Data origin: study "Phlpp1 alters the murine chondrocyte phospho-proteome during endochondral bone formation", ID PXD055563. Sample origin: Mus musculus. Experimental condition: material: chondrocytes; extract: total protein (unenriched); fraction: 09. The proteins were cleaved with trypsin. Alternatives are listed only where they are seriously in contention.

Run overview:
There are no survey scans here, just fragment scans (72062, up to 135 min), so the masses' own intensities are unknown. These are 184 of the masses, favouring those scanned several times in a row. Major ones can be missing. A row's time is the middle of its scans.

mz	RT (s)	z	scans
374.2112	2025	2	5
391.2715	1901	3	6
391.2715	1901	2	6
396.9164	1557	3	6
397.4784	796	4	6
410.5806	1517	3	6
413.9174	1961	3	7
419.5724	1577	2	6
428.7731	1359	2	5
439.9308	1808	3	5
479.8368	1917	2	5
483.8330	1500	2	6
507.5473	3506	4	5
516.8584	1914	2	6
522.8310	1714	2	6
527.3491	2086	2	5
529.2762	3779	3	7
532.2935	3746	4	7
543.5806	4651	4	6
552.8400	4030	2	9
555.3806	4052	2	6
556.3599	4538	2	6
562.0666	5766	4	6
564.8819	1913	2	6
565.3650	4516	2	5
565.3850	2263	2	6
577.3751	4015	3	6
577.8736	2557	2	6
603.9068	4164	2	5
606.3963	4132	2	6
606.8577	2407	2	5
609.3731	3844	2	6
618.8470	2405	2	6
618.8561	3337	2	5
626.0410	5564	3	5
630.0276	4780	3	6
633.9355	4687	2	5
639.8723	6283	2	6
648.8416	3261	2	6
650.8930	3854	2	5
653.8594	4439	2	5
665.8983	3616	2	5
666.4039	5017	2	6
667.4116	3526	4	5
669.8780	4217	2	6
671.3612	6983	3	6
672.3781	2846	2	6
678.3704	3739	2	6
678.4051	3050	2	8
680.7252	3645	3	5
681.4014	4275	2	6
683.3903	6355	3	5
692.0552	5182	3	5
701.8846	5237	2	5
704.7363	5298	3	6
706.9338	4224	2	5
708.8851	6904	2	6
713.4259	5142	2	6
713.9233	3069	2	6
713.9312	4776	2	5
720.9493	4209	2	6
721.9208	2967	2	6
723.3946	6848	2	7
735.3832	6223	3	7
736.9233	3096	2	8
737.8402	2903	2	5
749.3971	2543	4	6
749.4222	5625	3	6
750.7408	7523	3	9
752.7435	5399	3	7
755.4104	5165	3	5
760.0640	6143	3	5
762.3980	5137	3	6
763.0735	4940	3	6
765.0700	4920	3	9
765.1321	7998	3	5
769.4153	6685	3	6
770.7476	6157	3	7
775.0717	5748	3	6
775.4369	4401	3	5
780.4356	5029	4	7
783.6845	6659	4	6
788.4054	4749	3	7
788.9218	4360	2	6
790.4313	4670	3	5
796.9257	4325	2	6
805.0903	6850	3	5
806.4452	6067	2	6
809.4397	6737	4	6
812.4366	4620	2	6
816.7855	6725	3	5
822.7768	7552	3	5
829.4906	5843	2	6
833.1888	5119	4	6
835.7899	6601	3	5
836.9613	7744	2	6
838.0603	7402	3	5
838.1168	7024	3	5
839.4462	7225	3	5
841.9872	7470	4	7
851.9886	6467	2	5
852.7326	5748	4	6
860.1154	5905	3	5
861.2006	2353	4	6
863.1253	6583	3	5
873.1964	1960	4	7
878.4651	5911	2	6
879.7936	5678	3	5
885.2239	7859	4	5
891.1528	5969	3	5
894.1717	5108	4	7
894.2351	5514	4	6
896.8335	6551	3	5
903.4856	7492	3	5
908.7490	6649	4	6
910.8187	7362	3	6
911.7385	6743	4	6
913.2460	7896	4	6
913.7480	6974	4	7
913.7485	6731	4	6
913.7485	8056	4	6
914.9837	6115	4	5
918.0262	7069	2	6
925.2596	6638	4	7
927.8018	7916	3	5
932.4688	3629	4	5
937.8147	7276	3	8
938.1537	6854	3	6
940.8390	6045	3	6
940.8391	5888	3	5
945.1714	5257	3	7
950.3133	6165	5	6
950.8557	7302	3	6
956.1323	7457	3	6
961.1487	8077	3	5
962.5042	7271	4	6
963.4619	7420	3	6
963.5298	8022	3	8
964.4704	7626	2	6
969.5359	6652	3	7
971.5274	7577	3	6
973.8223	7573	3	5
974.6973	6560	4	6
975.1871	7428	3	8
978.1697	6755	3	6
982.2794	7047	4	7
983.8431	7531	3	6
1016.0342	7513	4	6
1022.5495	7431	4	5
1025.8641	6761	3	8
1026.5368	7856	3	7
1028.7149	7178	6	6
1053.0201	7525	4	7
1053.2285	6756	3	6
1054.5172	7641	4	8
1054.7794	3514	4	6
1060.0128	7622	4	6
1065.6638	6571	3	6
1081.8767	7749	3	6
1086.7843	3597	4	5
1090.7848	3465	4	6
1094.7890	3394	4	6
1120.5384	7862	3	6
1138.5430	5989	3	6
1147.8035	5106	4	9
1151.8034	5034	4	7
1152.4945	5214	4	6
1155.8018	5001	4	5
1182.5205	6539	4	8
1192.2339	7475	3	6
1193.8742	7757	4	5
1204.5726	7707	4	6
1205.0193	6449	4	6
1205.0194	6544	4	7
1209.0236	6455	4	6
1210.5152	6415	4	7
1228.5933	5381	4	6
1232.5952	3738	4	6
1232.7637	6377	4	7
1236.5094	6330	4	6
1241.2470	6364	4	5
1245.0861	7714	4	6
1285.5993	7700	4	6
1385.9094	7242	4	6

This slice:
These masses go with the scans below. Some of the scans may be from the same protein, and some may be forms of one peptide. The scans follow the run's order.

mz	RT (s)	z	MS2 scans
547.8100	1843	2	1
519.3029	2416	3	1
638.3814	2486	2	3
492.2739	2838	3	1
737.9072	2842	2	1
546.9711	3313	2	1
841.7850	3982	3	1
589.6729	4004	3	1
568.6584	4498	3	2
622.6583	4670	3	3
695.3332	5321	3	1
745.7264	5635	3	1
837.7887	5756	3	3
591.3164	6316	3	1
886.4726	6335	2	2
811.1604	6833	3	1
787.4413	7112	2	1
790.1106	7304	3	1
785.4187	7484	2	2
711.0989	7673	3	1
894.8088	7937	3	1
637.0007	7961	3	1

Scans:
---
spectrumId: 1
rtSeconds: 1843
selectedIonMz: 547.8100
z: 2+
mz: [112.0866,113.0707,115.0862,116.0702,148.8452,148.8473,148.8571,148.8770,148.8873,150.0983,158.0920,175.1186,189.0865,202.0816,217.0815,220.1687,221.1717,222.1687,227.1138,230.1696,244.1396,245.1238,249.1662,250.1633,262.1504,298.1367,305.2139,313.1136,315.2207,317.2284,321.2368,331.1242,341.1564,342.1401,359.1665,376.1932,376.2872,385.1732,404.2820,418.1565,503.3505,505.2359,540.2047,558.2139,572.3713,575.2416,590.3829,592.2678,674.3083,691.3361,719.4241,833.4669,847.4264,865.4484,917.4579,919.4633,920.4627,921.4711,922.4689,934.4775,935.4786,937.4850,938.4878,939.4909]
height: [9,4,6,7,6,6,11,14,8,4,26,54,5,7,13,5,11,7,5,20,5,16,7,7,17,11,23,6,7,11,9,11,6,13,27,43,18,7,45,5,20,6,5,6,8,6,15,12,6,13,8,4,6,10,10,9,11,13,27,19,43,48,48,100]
Annotated peaks: 112.0866 = imm. R-NH3, 158.0920 = y1-NH3, 175.1186 = y1, 244.1396 = y2-H2O, 245.1238 = y2-NH3, 262.1504 = y2, 305.2139 = tag ion, 313.1136 = int. SEN-H2O, 331.1242 = int. SEN, 359.1665 = y3-NH3, 376.1932 = y3, 376.2872 = a1, 404.2820 = b1, 418.1565 = int. SENS, 503.3505 = b2, 505.2359 = y4, 572.3713 = b3-H2O, 575.2416 = y5-NH3, 590.3829 = b3, 592.2678 = y5, 674.3083 = y6-NH3, 691.3361 = y6, 719.4241 = b4, 833.4669 = b5
Match: [+304.2071]-VVSENSR
Confidence: 0.99
Protein: Nuclear mitotic apparatus protein 1 (Numa1, E9Q7G0)

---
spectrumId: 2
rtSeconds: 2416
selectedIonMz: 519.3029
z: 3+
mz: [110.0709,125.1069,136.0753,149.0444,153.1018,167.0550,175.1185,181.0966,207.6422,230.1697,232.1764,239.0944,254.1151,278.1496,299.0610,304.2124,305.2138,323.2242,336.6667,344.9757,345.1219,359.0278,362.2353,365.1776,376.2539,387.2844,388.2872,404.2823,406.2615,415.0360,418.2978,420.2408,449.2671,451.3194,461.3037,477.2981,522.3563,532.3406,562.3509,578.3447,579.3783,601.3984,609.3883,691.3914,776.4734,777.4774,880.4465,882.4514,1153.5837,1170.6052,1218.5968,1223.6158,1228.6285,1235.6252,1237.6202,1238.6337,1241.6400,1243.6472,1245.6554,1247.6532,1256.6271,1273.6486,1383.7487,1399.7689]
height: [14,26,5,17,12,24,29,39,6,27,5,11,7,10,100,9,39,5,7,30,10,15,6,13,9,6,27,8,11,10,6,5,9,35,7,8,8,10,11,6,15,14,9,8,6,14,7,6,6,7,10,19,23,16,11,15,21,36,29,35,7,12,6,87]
Annotated peaks: 175.1185 = y1, 304.2124 = y2^2+, 305.2138 = tag ion, 362.2353 = b1, 449.2671 = b2, 562.3509 = b3, 691.3914 = b4
Match: [+304.2071]-GSLEEEK[+304.2071]R
Confidence: 0.90
Protein: Nuclear mitotic apparatus protein 1 (Numa1, E9Q7G0)

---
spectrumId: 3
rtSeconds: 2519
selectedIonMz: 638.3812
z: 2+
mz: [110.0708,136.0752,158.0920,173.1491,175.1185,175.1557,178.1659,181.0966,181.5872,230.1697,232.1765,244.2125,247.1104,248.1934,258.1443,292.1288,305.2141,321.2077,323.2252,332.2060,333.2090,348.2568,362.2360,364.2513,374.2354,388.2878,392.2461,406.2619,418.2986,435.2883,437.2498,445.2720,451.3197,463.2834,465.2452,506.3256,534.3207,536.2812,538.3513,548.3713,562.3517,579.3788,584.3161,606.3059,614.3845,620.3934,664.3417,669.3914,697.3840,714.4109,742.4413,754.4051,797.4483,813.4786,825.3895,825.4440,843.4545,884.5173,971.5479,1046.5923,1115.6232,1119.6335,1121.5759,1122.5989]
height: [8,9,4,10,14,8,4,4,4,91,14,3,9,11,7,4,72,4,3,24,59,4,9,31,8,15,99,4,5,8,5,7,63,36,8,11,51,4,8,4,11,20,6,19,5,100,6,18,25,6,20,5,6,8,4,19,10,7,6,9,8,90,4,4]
Annotated peaks: no ion series assigned
Match: no confident match

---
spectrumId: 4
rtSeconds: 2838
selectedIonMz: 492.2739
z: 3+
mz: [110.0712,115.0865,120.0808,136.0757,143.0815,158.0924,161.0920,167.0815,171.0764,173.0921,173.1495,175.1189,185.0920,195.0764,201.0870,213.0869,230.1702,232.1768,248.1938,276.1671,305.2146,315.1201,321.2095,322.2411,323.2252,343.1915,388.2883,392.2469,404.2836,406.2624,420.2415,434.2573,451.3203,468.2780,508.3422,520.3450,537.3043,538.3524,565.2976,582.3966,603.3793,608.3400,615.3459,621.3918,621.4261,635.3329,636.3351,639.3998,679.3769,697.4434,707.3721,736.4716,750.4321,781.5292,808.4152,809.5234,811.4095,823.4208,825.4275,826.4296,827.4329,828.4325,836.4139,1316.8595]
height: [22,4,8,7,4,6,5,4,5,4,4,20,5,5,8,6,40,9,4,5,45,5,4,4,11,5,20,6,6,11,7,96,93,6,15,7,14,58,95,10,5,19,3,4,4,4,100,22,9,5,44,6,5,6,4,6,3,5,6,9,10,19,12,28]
Annotated peaks: 115.0865 = int. AA-CO, 143.0815 = int. AA, 173.0921 = int. AE-CO, 201.0870 = int. AE, 305.2146 = tag ion, 406.2624 = a1, 420.2415 = y5^2+, 434.2573 = b1, 451.3203 = y1, 520.3450 = y2-H2O, 537.3043 = a2, 538.3524 = y2, 565.2976 = b2, 608.3400 = a3, 621.3918 = y3-H2O, 636.3351 = b3, 639.3998 = y3, 679.3769 = a4, 707.3721 = b4, 750.4321 = y4-H2O, 808.4152 = a5, 836.4139 = b5
Match: [+304.2071]-EMAAETSK[+304.2071]
Confidence: 0.99
Protein: Paired amphipathic helix protein Sin3a (Sin3a, Q60520)

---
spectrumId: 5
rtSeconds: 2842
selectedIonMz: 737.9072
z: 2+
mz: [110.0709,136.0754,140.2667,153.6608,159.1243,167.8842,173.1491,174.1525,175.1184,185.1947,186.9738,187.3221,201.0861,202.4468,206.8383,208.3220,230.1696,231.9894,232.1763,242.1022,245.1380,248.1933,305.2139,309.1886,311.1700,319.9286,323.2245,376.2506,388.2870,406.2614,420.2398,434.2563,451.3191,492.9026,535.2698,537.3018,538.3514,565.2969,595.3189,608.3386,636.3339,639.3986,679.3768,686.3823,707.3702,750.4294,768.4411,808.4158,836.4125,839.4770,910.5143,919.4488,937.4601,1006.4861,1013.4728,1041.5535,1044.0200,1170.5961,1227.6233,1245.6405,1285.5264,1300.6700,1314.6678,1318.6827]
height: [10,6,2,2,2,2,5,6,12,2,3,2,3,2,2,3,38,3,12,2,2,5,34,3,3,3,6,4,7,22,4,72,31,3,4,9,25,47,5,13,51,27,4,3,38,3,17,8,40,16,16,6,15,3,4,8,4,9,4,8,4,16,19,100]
The same neutral mass as scan 4, at another charge and at about the same time. Recurring here: scan 4's b2, b3, b4, b5, y1, y2, y3 and y5^2+.
Annotated peaks: 201.0861 = int. AE, 305.2139 = tag ion, 406.2614 = a1, 420.2398 = y5^2+, 434.2563 = b1, 451.3191 = y1, 537.3018 = a2, 538.3514 = y2, 565.2969 = b2, 608.3386 = a3, 636.3339 = b3, 639.3986 = y3, 679.3768 = a4, 707.3702 = b4, 750.4294 = y4-H2O, 768.4411 = y4, 808.4158 = a5, 836.4125 = b5, 839.4770 = y5, 910.5143 = y6, 919.4488 = b6-H2O, 937.4601 = b6, 1006.4861 = b7-H2O, 1041.5535 = y7
Match: [+304.2071]-EMAAETSK[+304.2071]
Confidence: 0.99
Protein: Paired amphipathic helix protein Sin3a (Sin3a, Q60520)

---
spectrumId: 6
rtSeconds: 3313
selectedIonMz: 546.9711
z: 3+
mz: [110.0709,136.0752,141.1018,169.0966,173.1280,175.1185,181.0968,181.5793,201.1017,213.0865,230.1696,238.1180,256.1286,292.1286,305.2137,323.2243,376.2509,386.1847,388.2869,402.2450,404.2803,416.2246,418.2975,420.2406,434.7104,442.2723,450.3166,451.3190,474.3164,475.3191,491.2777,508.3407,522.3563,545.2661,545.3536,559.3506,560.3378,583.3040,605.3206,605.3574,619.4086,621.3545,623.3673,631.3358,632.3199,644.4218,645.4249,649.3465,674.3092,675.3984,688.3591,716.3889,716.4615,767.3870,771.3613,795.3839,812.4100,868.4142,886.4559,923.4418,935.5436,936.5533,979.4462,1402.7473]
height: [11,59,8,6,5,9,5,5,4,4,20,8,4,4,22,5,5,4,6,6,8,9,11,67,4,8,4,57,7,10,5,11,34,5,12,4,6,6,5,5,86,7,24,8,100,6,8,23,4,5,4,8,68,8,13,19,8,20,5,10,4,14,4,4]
Annotated peaks: 136.0752 = imm. Y, 141.1018 = int. PA-CO, 169.0966 = int. PA, 213.0865 = int. PD, 292.1286 = int. YQ, 305.2137 = tag ion, 420.2406 = b1, 451.3190 = y1, 522.3563 = y2, 619.4086 = y3, 632.3199 = b3, 716.4615 = y4, 767.3870 = a4, 795.3839 = b4, 923.4418 = b5
Match: [+304.2071]-DPDYQPPAK[+304.2071]
Confidence: 0.99
Protein: Transcriptional repressor CTCF (Ctcf, Q61164)
Apparently also in the isolation window: [+304.2071]-VAAVQPPEEGPSR, 3+, precursor 547.64. Ions: 175.1185 = y1, 416.2246 = y4, 475.3191 = b2, 545.2661 = y5, 645.4249 = b4, 674.3092 = y6, 771.3613 = y7, 868.4142 = y8

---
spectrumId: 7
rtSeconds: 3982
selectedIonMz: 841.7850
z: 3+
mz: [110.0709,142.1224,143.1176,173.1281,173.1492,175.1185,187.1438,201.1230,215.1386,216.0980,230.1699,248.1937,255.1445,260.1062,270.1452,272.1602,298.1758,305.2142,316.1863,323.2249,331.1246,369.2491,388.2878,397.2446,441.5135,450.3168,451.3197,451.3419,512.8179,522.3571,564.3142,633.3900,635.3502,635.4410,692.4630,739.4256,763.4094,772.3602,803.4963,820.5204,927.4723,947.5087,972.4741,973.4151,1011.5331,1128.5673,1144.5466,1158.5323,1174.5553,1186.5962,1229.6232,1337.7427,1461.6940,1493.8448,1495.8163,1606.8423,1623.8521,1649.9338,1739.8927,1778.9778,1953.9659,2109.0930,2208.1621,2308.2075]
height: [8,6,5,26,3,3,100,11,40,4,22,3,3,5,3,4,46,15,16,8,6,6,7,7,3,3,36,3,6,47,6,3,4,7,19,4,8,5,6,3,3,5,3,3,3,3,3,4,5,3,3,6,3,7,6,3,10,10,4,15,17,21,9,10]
Annotated peaks: 173.1281 = int. TV-CO, 187.1438 = a2, 201.1230 = int. TV, 215.1386 = b2, 216.0980 = int. SQ, 260.1062 = int. MQ, 298.1758 = b3-H2O, 305.2142 = tag ion, 316.1863 = b3, 331.1246 = int. SQD, 397.2446 = b4-H2O, 451.3197 = y1, 522.3571 = y2, 635.4410 = y3, 692.4630 = y4, 803.4963 = y5-NH3, 820.5204 = y5, 947.5087 = y15^2+, 1011.5331 = y16^2+, 1186.5962 = b11, 1337.7427 = y10, 1493.8448 = y11, 1649.9338 = y13, 1778.9778 = y14, 2109.0930 = y17, 2208.1621 = y18
Match: TITVSQDEGVRPSTTMQGLAK[+304.2071]
Confidence: 0.99
Protein: 3-ketoacyl-CoA thiolase A, peroxisomal (Acaa1a, Q921H8) (or a close relative)

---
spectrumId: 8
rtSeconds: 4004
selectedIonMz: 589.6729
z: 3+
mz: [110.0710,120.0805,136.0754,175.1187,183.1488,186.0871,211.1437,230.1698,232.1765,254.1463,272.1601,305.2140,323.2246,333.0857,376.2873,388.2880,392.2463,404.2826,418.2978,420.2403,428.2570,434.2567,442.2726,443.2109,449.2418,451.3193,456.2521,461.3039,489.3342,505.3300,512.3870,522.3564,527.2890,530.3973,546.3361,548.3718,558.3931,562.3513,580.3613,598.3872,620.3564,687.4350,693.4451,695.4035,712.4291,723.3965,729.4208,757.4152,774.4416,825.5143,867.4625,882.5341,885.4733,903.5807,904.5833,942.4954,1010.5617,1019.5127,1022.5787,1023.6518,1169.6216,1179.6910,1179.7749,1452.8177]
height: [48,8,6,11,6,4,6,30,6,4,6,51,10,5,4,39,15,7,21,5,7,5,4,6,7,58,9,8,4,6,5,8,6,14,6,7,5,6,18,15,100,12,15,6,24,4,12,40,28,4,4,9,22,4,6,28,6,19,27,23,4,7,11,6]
Annotated peaks: 110.0710 = imm. H, 120.0805 = imm. F, 186.0871 = int. QG, 305.2140 = tag ion, 392.2463 = b1, 451.3193 = y1, 505.3300 = b2, 598.3872 = y2, 620.3564 = b3, 695.4035 = y3-NH3, 712.4291 = y3, 729.4208 = a4, 757.4152 = b4, 825.5143 = y4, 867.4625 = b5-H2O, 882.5341 = y5, 885.4733 = b5, 942.4954 = b6, 1169.6216 = b8
Match: [+304.2071]-SLDHQGINFK[+304.2071]
Confidence: 0.99
Protein: Paired amphipathic helix protein Sin3a (Sin3a, Q60520)

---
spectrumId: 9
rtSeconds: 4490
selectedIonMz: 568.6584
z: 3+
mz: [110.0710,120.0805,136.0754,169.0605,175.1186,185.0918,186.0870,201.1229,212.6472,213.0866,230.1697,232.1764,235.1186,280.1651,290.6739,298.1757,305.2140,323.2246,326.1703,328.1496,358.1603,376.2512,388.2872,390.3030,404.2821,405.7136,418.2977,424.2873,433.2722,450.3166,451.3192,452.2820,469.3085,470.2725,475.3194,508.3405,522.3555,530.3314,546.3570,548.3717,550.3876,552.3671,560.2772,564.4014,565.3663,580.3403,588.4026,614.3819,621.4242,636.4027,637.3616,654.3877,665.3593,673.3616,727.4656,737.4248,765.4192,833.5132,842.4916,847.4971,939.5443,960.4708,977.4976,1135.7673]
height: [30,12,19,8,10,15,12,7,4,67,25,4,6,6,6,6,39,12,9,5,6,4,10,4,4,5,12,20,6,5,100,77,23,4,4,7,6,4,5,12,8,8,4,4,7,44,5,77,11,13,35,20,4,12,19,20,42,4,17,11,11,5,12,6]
Annotated peaks: 120.0805 = imm. F, 136.0754 = imm. Y, 185.0918 = int. PD-CO, 186.0870 = int. QG, 213.0866 = int. PD, 305.2140 = tag ion, 326.1703 = int. PDI, 424.2873 = a1, 451.3192 = y1, 452.2820 = b1, 470.2725 = y5^2+, 580.3403 = b2, 614.3819 = y2, 637.3616 = b3, 727.4656 = y3, 737.4248 = a4, 765.4192 = b4, 842.4916 = y4, 939.5443 = y5, 960.4708 = b6-NH3, 977.4976 = b6
Match: [+304.2071]-FQGQPDIYK[+304.2071]
Confidence: 0.99
Protein: Paired amphipathic helix protein Sin3a (Sin3a, Q60520)

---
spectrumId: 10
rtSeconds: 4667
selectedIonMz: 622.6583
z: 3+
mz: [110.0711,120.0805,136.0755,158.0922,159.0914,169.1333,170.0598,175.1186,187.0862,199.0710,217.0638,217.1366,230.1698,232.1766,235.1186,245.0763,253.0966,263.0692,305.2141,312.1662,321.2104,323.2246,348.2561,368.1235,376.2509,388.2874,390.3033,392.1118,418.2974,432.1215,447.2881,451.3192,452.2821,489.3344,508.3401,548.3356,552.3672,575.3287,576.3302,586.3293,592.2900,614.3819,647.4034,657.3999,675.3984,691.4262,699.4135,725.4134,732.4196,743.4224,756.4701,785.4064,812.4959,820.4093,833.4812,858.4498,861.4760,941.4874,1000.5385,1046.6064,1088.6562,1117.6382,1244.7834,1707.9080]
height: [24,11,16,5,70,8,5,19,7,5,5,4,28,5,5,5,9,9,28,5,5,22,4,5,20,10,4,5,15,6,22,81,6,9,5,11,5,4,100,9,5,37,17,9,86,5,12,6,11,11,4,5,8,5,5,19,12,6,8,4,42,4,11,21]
Annotated peaks: 136.0755 = imm. Y, 159.0914 = imm. W, 245.0763 = int. DE, 263.0692 = int. M[+15.9949]D, 305.2141 = tag ion, 348.2561 = a1, 376.2509 = b1, 392.1118 = int. M[+15.9949]DE, 447.2881 = b2, 451.3192 = y1, 548.3356 = a3, 576.3302 = b3, 614.3819 = y2, 647.4034 = a4, 675.3984 = b4, 725.4134 = y3-H2O, 743.4224 = y3, 833.4812 = a5, 858.4498 = y4, 861.4760 = b5, 941.4874 = y5-CH4SO
Match: [+304.2071]-AAEVWM[+15.9949]DEYK[+304.2071]
Confidence: 0.99
Protein: Polypeptide N-acetylgalactosaminyltransferase 2 (Galnt2, Q6PB93) (or a close relative)

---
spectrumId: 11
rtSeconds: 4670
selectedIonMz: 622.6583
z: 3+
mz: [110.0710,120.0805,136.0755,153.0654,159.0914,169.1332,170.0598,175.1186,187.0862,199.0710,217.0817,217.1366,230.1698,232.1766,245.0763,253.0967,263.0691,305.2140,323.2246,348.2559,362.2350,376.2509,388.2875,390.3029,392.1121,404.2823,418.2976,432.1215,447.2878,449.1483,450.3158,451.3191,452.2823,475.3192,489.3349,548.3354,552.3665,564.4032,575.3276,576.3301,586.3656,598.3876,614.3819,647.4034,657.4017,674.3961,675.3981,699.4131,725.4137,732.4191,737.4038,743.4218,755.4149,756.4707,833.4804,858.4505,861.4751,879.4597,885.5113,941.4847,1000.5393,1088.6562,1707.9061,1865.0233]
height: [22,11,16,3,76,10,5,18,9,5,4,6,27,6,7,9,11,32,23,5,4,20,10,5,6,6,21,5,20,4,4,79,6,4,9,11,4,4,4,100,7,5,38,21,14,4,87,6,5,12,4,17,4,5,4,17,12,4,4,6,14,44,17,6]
The same precursor as scan 10 and at about the same time. Shared peaks include scan 10's b2, b3, b4, b5, y1, y2, y3 and y4.
Annotated peaks: 136.0755 = imm. Y, 159.0914 = imm. W, 217.0817 = int. DE-CO, 245.0763 = int. DE, 263.0691 = int. M[+15.9949]D, 305.2140 = tag ion, 348.2559 = a1, 376.2509 = b1, 392.1121 = int. M[+15.9949]DE, 447.2878 = b2, 449.1483 = int. WM[+15.9949]D, 451.3191 = y1, 548.3354 = a3, 576.3301 = b3, 614.3819 = y2, 647.4034 = a4, 675.3981 = b4, 725.4137 = y3-H2O, 743.4218 = y3, 833.4804 = a5, 858.4505 = y4, 861.4751 = b5, 941.4847 = y5-CH4SO
Match: [+304.2071]-AAEVWM[+15.9949]DEYK[+304.2071]
Confidence: 0.99
Protein: Polypeptide N-acetylgalactosaminyltransferase 2 (Galnt2, Q6PB93) (or a close relative)

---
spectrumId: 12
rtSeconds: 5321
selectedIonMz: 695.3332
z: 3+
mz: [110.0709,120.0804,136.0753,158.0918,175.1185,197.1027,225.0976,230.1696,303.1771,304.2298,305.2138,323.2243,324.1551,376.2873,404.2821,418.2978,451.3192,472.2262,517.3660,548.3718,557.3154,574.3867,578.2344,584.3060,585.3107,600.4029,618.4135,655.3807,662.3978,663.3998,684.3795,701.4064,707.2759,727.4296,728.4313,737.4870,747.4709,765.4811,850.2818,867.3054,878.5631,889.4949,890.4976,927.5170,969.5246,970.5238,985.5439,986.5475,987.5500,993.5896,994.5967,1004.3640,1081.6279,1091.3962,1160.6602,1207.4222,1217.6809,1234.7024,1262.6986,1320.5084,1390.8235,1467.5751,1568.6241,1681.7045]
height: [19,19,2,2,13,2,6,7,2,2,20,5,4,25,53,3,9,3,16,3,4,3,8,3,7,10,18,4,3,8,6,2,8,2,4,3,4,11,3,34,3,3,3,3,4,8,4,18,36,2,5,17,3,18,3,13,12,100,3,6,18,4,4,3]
Annotated peaks: 110.0709 = imm. H, 120.0804 = imm. F, 158.0918 = y1-NH3, 175.1185 = y1, 197.1027 = int. SH-CO, 225.0976 = int. SH, 305.2138 = tag ion, 376.2873 = a1, 404.2821 = b1, 517.3660 = b2, 578.2344 = y4, 600.4029 = b3-H2O, 618.4135 = b3, 707.2759 = y5, 737.4870 = a4, 747.4709 = b4-H2O, 765.4811 = b4, 850.2818 = y6-NH3, 867.3054 = y6, 878.5631 = b5, 993.5896 = b6, 1004.3640 = y7, 1091.3962 = y8, 1217.6809 = b8
Match: [+304.2071]-VLTFLDSHC[+57.0215]EC[+57.0215]NER
Confidence: 0.99
Protein: Polypeptide N-acetylgalactosaminyltransferase 2 (Galnt2, Q6PB93)

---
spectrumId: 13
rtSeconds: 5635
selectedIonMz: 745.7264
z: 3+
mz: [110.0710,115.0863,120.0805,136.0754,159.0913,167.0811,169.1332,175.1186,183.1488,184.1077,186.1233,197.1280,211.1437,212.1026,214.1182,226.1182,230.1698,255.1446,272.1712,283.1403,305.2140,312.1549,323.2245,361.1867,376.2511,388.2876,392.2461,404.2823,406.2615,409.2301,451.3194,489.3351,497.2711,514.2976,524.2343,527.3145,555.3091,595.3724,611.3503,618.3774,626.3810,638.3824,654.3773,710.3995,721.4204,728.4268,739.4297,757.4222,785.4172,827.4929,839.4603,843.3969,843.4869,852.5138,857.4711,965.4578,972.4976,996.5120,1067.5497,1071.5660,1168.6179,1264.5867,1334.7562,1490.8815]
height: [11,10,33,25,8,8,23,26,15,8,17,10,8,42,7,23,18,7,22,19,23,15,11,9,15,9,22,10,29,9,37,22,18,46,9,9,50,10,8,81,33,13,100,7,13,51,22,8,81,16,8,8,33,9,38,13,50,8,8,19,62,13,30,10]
Annotated peaks: 136.0754 = imm. Y, 169.1332 = int. PV-CO, 175.1186 = y1, 183.1488 = int. IP-CO, 184.1077 = int. PN-CO, 197.1280 = int. PV, 211.1437 = int. IP, 212.1026 = int. PN, 283.1403 = int. PNA, 305.2140 = tag ion, 312.1549 = int. PVD, 392.2461 = b1, 497.2711 = y4-NH3, 514.2976 = y4, 527.3145 = a2, 555.3091 = b2, 626.3810 = a3, 654.3773 = b3, 728.4268 = y6, 757.4222 = a4, 785.4172 = b4, 839.4603 = y7-H2O, 857.4711 = y7, 972.4976 = y8, 996.5120 = b6, 1067.5497 = b7, 1071.5660 = y9, 1168.6179 = y10
Match: [+304.2071]-SYVMPNAPVDETIPLER
Confidence: 0.99
Protein: Endonuclease G, mitochondrial (Endog, O08600)

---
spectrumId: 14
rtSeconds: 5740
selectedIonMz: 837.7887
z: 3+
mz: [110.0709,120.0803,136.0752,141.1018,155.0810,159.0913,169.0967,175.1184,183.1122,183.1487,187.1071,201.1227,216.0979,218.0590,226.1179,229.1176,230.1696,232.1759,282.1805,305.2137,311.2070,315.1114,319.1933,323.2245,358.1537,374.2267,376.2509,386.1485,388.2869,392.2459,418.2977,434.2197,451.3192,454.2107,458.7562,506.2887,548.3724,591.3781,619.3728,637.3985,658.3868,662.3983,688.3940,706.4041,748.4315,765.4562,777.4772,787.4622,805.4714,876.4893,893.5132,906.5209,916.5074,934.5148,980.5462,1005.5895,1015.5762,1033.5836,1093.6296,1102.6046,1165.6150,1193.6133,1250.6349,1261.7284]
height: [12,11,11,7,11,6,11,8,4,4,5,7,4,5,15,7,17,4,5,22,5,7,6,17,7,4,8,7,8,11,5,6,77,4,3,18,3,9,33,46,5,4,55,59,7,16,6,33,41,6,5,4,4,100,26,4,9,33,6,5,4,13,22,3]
Annotated peaks: 141.1018 = int. PA-CO, 155.0810 = int. GP, 159.0913 = imm. W, 169.0967 = int. PA, 183.1122 = int. LS-H2O, 187.1071 = int. SV, 201.1227 = int. LS, 216.0979 = int. SQ, 218.0590 = int. C[+57.0215]G, 226.1179 = int. GPA, 229.1176 = int. VE, 282.1805 = int. PAL, 305.2137 = tag ion, 315.1114 = int. C[+57.0215]GP, 386.1485 = int. C[+57.0215]GPA, 392.2459 = b1, 451.3192 = y1, 506.2887 = b3, 591.3781 = a4, 619.3728 = b4, 637.3985 = y2, 688.3940 = b5-H2O, 706.4041 = b5, 748.4315 = y3-NH3, 765.4562 = y3, 777.4772 = a6, 787.4622 = b6-H2O, 805.4714 = b6, 876.4893 = y4-NH3, 893.5132 = y4, 906.5209 = a7, 916.5074 = b7-H2O, 934.5148 = b7, 980.5462 = y5, 1005.5895 = a8, 1015.5762 = b8-H2O, 1033.5836 = b8, 1093.6296 = y6, 1165.6150 = a9, 1193.6133 = b9, 1250.6349 = b10, 1261.7284 = y8
Match: [+304.2071]-SGGLSVEVC[+57.0215]GPALSQQWK[+304.2071]
Confidence: 0.99
Protein: Polypeptide N-acetylgalactosaminyltransferase 2 (Galnt2, Q6PB93)

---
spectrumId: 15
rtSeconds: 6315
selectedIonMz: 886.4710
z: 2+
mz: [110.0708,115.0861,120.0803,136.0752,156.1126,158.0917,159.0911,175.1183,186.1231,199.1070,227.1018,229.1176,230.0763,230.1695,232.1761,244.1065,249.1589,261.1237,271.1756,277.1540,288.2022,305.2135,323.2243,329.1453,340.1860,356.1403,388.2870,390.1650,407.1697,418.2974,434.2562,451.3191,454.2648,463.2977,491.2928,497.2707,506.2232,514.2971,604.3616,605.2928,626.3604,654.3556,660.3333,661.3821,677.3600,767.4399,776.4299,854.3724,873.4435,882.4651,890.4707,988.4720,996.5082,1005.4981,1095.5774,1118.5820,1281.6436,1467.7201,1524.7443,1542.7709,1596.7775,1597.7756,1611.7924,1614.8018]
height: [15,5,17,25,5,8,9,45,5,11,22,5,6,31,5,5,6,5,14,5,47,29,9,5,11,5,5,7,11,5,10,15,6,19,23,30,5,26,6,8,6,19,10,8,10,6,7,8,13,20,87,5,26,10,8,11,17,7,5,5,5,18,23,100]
Annotated peaks: 136.0752 = imm. Y, 158.0917 = y1-NH3, 159.0911 = imm. W, 175.1183 = y1, 199.1070 = int. PE-CO, 227.1018 = int. PE, 229.1176 = int. LD, 230.0763 = int. DN, 249.1589 = int. YL-CO, 261.1237 = int. YP, 271.1756 = y2-NH3, 277.1540 = int. YL, 288.2022 = y2, 305.2135 = tag ion, 329.1453 = int. DNV, 340.1860 = int. PEL, 390.1650 = int. YPE, 463.2977 = a1, 491.2928 = b1, 497.2707 = y4-NH3, 506.2232 = int. YLDN, 514.2971 = y4, 626.3604 = a2, 654.3556 = b2, 660.3333 = y5-NH3, 677.3600 = y5, 767.4399 = b3, 776.4299 = y6, 873.4435 = y7-NH3, 882.4651 = b4, 890.4707 = y7, 988.4720 = y8-NH3, 996.5082 = b5, 1005.4981 = y8, 1095.5774 = b6, 1118.5820 = y9, 1281.6436 = y10, 1467.7201 = b9-NH3
Match: [+304.2071]-WYLDNVYPELR
Confidence: 0.99
Protein: Polypeptide N-acetylgalactosaminyltransferase 2 (Galnt2, Q6PB93)

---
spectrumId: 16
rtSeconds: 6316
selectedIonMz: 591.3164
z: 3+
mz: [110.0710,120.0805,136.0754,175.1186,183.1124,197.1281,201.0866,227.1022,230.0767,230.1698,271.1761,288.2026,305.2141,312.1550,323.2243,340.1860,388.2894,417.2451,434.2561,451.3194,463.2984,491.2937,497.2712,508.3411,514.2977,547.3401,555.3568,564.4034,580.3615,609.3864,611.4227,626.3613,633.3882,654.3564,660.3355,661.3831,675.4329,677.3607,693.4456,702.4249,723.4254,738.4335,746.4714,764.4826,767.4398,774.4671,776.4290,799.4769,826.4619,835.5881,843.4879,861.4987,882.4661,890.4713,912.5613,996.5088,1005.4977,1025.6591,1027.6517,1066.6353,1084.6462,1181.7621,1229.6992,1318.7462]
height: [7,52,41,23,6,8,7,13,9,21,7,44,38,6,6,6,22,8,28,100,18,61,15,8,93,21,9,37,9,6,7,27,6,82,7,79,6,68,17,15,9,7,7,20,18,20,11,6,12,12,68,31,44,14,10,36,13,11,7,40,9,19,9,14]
The same neutral mass as scan 15, in a different charge state and at about the same time. Recurring here: that scan's b5, y1, y2, y4, y5, y6, y7 and y8.
Annotated peaks: 136.0754 = imm. Y, 175.1186 = y1, 227.1022 = int. PE, 230.0767 = int. DN, 271.1761 = y2-NH3, 288.2026 = y2, 305.2141 = tag ion, 340.1860 = int. PEL, 417.2451 = y3, 463.2984 = a1, 491.2937 = b1, 497.2712 = y4-NH3, 514.2977 = y4, 626.3613 = a2, 654.3564 = b2, 660.3355 = y5-NH3, 677.3607 = y5, 767.4398 = b3, 776.4290 = y6, 882.4661 = b4, 890.4713 = y7, 996.5088 = b5, 1005.4977 = y8
Match: [+304.2071]-WYLDNVYPELR
Confidence: 0.99
Protein: Polypeptide N-acetylgalactosaminyltransferase 2 (Galnt2, Q6PB93)

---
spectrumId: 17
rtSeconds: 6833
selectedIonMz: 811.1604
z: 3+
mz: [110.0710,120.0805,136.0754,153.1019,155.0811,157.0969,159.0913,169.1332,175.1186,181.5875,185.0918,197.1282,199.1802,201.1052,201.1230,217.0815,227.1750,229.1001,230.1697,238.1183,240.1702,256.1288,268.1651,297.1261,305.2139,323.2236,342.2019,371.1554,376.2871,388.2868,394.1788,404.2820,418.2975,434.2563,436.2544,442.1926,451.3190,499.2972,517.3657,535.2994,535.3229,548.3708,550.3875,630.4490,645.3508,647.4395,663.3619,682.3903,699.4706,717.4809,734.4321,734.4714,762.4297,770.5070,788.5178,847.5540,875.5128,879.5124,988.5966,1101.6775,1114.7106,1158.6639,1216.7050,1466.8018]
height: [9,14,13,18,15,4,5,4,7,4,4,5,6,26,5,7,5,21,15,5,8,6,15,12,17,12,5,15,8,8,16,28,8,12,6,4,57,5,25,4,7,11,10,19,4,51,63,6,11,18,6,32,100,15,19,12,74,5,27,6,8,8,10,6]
Annotated peaks: 155.0811 = int. PG, 157.0969 = int. SP-CO, 169.1332 = int. PV-CO, 185.0918 = int. SP, 197.1282 = int. PV, 199.1802 = int. IL-CO, 201.1230 = int. IS, 217.0815 = int. DT, 227.1750 = int. IL, 238.1183 = int. TPG-H2O, 256.1288 = int. TPG, 268.1651 = int. PGI, 305.2139 = tag ion, 342.2019 = int. LLD, 371.1554 = int. DTPG, 434.2563 = b1, 451.3190 = y1, 535.2994 = b2, 550.3875 = y2, 645.3508 = b3-H2O, 647.4395 = y3, 663.3619 = b3, 734.4321 = a4, 734.4714 = y4, 762.4297 = b4, 847.5540 = y5, 875.5128 = b5, 988.5966 = b6, 1101.6775 = b7, 1114.7106 = y8, 1216.7050 = b8
Match: [+304.2071]-ETQVILLDTPGIISPVK[+304.2071]
Confidence: 0.99
Protein: GTPase Era, mitochondrial (Eral1, Q9CZU4)

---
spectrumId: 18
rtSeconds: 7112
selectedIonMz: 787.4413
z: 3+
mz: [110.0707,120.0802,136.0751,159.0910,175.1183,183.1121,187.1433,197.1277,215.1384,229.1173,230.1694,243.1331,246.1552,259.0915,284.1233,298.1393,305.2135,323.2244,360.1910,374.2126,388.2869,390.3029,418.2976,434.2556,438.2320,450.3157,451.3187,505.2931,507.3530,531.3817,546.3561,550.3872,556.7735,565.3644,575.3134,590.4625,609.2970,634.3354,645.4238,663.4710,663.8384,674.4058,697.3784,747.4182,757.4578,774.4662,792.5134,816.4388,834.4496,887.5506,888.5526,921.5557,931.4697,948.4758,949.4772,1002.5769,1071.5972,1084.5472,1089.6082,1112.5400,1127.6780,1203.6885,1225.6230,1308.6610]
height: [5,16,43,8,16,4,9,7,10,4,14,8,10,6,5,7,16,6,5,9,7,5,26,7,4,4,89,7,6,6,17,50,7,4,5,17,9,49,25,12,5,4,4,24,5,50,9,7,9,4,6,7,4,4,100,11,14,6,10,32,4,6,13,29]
Annotated peaks: 136.0751 = imm. Y, 187.1433 = int. LT-CO, 197.1277 = int. LT-H2O, 215.1384 = int. LT, 243.1331 = int. EI, 259.0915 = int. EE, 305.2135 = tag ion, 434.2556 = b1, 451.3187 = y1, 505.2931 = b2, 550.3872 = y2, 634.3354 = b3, 663.4710 = y3, 747.4182 = b4, 792.5134 = y4, 816.4388 = b5-H2O, 834.4496 = b5, 921.5557 = y5, 931.4697 = b6-H2O, 949.4772 = b6, 1084.5472 = a7, 1112.5400 = b7, 1225.6230 = b8, 1308.6610 = b9-H2O
Match: [+304.2071]-EAEISDYLTIEELVK[+304.2071]
Confidence: 0.99
Protein: Plasma alpha-L-fucosidase (Fuca2, Q99KR8)

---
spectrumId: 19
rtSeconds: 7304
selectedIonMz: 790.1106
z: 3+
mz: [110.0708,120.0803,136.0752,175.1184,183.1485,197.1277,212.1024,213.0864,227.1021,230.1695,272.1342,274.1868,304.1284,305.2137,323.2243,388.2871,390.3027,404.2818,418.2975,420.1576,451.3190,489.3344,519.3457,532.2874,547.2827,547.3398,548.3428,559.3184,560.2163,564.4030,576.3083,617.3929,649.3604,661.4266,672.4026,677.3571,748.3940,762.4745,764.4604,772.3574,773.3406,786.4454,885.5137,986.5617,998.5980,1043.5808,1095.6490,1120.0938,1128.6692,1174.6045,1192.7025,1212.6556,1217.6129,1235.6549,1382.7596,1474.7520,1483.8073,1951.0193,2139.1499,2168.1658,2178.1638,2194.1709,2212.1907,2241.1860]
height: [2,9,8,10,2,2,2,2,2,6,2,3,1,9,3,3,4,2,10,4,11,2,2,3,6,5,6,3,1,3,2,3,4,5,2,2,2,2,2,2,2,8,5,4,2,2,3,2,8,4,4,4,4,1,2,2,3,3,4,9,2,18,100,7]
Annotated peaks: no ion series assigned
Match: no reliable match

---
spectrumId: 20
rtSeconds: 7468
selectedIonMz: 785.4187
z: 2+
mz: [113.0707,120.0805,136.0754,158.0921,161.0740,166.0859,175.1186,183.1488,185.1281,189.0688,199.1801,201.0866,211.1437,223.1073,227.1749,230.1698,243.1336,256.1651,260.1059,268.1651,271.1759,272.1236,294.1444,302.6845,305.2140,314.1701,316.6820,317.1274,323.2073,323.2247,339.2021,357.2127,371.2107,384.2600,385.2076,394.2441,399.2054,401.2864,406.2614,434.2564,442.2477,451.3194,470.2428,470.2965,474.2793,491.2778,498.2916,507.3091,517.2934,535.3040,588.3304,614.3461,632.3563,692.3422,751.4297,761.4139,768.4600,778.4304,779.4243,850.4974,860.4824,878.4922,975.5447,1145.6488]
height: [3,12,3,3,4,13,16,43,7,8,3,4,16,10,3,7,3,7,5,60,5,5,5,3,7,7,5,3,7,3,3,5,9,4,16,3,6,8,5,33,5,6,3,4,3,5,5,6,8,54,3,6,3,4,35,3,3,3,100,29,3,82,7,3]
Annotated peaks: 120.0805 = imm. F, 161.0740 = int. GM-CO, 166.0859 = y1, 183.1488 = int. PI-CO, 189.0688 = int. GM, 211.1437 = int. PI, 223.1073 = y2, 260.1059 = int. GMA, 268.1651 = int. PIG, 294.1444 = y3, 305.2140 = tag ion, 317.1274 = int. GMAG, 399.2054 = int. PIGM, 406.2614 = a1, 434.2564 = b1, 470.2428 = int. PIGMA, 507.3091 = a2, 517.2934 = b2-H2O, 535.3040 = b2, 614.3461 = b3-H2O, 632.3563 = b3, 692.3422 = y7, 751.4297 = a4, 761.4139 = b4-H2O, 779.4243 = b4, 850.4974 = a5, 860.4824 = b5-H2O, 878.4922 = b5, 975.5447 = b6, 1145.6488 = b8
Match: [+304.2071]-ETPFVPIGMAGF
Confidence: 0.99
Protein: HIG1 domain family member 1A, mitochondrial (Higd1a, Q9JLR9)

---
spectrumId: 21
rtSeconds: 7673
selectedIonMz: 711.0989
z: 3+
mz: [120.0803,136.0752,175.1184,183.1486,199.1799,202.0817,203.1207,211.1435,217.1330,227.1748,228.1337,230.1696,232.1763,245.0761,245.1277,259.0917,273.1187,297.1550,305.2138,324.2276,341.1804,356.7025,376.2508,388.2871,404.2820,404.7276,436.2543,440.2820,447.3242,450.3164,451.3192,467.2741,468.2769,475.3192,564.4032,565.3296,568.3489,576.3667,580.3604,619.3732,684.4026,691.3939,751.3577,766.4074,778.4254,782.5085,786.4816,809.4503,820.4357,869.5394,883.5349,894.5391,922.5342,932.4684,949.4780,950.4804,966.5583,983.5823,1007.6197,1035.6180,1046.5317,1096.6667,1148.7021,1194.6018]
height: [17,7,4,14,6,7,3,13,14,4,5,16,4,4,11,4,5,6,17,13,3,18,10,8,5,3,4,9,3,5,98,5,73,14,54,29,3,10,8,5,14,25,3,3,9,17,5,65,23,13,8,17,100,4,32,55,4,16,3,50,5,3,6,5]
Annotated peaks: 120.0803 = imm. F, 136.0752 = imm. Y, 183.1486 = int. PI-CO, 199.1799 = int. IL-CO, 202.0817 = int. NS, 211.1435 = int. PI, 217.1330 = int. PF-CO, 227.1748 = int. IL, 228.1337 = int. IN, 245.1277 = int. PF, 273.1187 = int. NSA, 305.2138 = tag ion, 324.2276 = int. PIL, 440.2820 = a1, 451.3192 = y1, 468.2769 = b1, 564.4032 = y2, 565.3296 = b2, 568.3489 = int. PFPIL, 684.4026 = a3, 782.5085 = y4, 809.4503 = b4, 869.5394 = y5, 894.5391 = a5, 922.5342 = b5, 966.5583 = y6-NH3, 983.5823 = y6, 1007.6197 = a6, 1035.6180 = b6, 1096.6667 = y7, 1148.7021 = b7
Match: [+304.2071]-YPFPILINSAFLK[+304.2071]
Confidence: 0.99
Protein: Integrator complex subunit 7 (Ints7, Q7TQK1)

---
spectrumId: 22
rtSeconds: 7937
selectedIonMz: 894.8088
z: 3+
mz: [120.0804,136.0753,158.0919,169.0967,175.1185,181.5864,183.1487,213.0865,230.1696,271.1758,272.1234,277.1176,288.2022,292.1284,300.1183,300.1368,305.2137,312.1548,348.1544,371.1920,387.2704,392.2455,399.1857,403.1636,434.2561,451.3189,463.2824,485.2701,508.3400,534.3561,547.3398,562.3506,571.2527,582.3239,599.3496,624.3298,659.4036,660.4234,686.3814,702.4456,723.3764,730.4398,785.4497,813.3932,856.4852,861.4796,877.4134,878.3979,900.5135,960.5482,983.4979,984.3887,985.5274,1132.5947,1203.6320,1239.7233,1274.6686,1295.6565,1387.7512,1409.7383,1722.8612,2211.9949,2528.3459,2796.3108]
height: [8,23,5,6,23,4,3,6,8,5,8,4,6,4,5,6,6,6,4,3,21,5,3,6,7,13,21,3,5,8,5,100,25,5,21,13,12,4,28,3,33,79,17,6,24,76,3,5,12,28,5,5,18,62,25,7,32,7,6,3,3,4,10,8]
Annotated peaks: 120.0804 = imm. F, 136.0753 = imm. Y, 158.0919 = y1-NH3, 169.0967 = int. PA, 175.1185 = y1, 213.0865 = int. PD, 271.1758 = y2-NH3, 272.1234 = int. VGD, 277.1176 = int. FE, 288.2022 = y2, 300.1183 = int. SPD, 300.1368 = int. PAM, 305.2137 = tag ion, 312.1548 = int. PDV, 348.1544 = int. AFE, 387.2704 = y3, 392.2455 = b1, 399.1857 = int. VSPD, 403.1636 = int. MVGD, 463.2824 = b2, 485.2701 = y4-NH3, 534.3561 = a3, 562.3506 = b3, 571.2527 = int. PAMVGD, 582.3239 = y5-NH3, 599.3496 = y5, 659.4036 = b4, 686.3814 = y6, 702.4456 = a5, 730.4398 = b5, 785.4497 = y7, 856.4852 = y8, 861.4796 = b6, 960.5482 = b7, 985.5274 = y9, 1132.5947 = b9, 1203.6320 = y11, 1274.6686 = y12, 1295.6565 = b10, 1387.7512 = y13, 1722.8612 = y16
Match: [+304.2071]-SAVPAMVGDYIAAFEAVSPDVLR
Confidence: 0.99
Protein: KN motif and ankyrin repeat domains 1 (Kank1, E9Q238)

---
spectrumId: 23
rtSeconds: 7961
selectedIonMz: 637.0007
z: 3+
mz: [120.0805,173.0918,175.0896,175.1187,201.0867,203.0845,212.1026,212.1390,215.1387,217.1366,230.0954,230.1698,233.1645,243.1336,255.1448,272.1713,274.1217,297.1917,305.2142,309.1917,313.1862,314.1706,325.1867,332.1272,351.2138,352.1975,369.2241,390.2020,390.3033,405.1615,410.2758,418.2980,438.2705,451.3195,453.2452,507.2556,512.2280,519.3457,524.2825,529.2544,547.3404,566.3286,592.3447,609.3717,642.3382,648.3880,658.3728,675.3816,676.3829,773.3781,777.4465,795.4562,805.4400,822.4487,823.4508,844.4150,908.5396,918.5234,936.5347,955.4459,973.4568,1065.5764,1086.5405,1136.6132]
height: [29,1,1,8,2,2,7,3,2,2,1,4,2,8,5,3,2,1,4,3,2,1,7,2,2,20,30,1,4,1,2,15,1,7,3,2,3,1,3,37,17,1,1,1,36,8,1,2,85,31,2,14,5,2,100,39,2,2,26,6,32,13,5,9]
Annotated peaks: 120.0805 = imm. F, 173.0918 = int. EA-CO, 175.0896 = int. AM-CO, 175.1187 = y1, 201.0867 = int. EA, 203.0845 = int. AM, 215.1387 = int. LE-CO, 243.1336 = int. LE, 255.1448 = y2-NH3, 272.1713 = y2, 274.1217 = int. LC[+57.0215], 305.2142 = tag ion, 314.1706 = int. LEA, 332.1272 = int. EAM, 351.2138 = y3-H2O, 352.1975 = y3-NH3, 369.2241 = y3, 390.2020 = int. EFL, 390.3033 = a1, 405.1615 = int. MLC[+57.0215], 418.2980 = b1, 512.2280 = y4-NH3, 519.3457 = a2, 529.2544 = y4, 547.3404 = b2, 642.3382 = y5, 648.3880 = a3, 658.3728 = b3-H2O, 676.3829 = b3, 773.3781 = y6, 795.4562 = a4, 805.4400 = b4-H2O, 823.4508 = b4, 844.4150 = y7, 908.5396 = a5, 918.5234 = b5-H2O, 936.5347 = b5, 955.4459 = y8-H2O, 973.4568 = y8, 1065.5764 = b6, 1086.5405 = y9, 1136.6132 = b7
Match: [+304.2071]-IEEFLEAMLC[+57.0215]PPR
Confidence: 0.99
Protein: Chloride intracellular channel protein 1 (Clic1, Q9Z1Q5)

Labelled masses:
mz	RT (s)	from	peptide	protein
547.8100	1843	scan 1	[+304.2071]-VVSENSR	Numa1
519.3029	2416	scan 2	[+304.2071]-GSLEEEK[+304.2071]R	Numa1
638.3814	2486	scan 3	not assigned	-
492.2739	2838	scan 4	[+304.2071]-EMAAETSK[+304.2071]	Sin3a
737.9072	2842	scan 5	[+304.2071]-EMAAETSK[+304.2071]	Sin3a
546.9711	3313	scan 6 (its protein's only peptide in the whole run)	[+304.2071]-DPDYQPPAK[+304.2071]	Ctcf (rests on one peptide)
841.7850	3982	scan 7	TITVSQDEGVRPSTTMQGLAK[+304.2071]	Acaa1a (or a close relative)
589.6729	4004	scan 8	[+304.2071]-SLDHQGINFK[+304.2071]	Sin3a
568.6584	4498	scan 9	[+304.2071]-FQGQPDIYK[+304.2071]	Sin3a
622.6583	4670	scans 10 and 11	[+304.2071]-AAEVWM[+15.9949]DEYK[+304.2071]	Galnt2 (or a close relative)
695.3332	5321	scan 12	[+304.2071]-VLTFLDSHC[+57.0215]EC[+57.0215]NER	Galnt2
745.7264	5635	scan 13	[+304.2071]-SYVMPNAPVDETIPLER	Endog
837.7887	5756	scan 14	[+304.2071]-SGGLSVEVC[+57.0215]GPALSQQWK[+304.2071]	Galnt2
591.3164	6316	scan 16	[+304.2071]-WYLDNVYPELR	Galnt2
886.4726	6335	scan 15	[+304.2071]-WYLDNVYPELR	Galnt2
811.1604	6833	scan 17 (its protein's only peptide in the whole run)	[+304.2071]-ETQVILLDTPGIISPVK[+304.2071]	Eral1 (rests on one peptide)
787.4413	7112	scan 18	[+304.2071]-EAEISDYLTIEELVK[+304.2071]	Fuca2
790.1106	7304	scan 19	not assigned	-
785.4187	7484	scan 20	[+304.2071]-ETPFVPIGMAGF	Higd1a
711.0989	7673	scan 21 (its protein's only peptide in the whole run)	[+304.2071]-YPFPILINSAFLK[+304.2071]	Ints7 (rests on one peptide)
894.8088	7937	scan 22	[+304.2071]-SAVPAMVGDYIAAFEAVSPDVLR	Kank1
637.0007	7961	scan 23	[+304.2071]-IEEFLEAMLC[+57.0215]PPR	Clic1

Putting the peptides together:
- Scans 1 and 2: 2 peptides of Nuclear mitotic apparatus protein 1 (Numa1, E9Q7G0). These scans cover residues 710-717 and 1302-1308 of its 2094 residues.
- Scans 4, 5, 8 and 9: 3 peptides of Paired amphipathic helix protein Sin3a (Sin3a, Q60520). These scans cover residues 318-326, 729-738 and 1226-1233 of its 1274 residues.
- Scans 10, 11, 12, 14, 15 and 16: 4 peptides of Polypeptide N-acetylgalactosaminyltransferase 2 (Galnt2, Q6PB93). These scans cover residues 218-231, 383-392, 427-437 and 546-563 of its 570 residues. 1 of the peptides could also come from a close relative.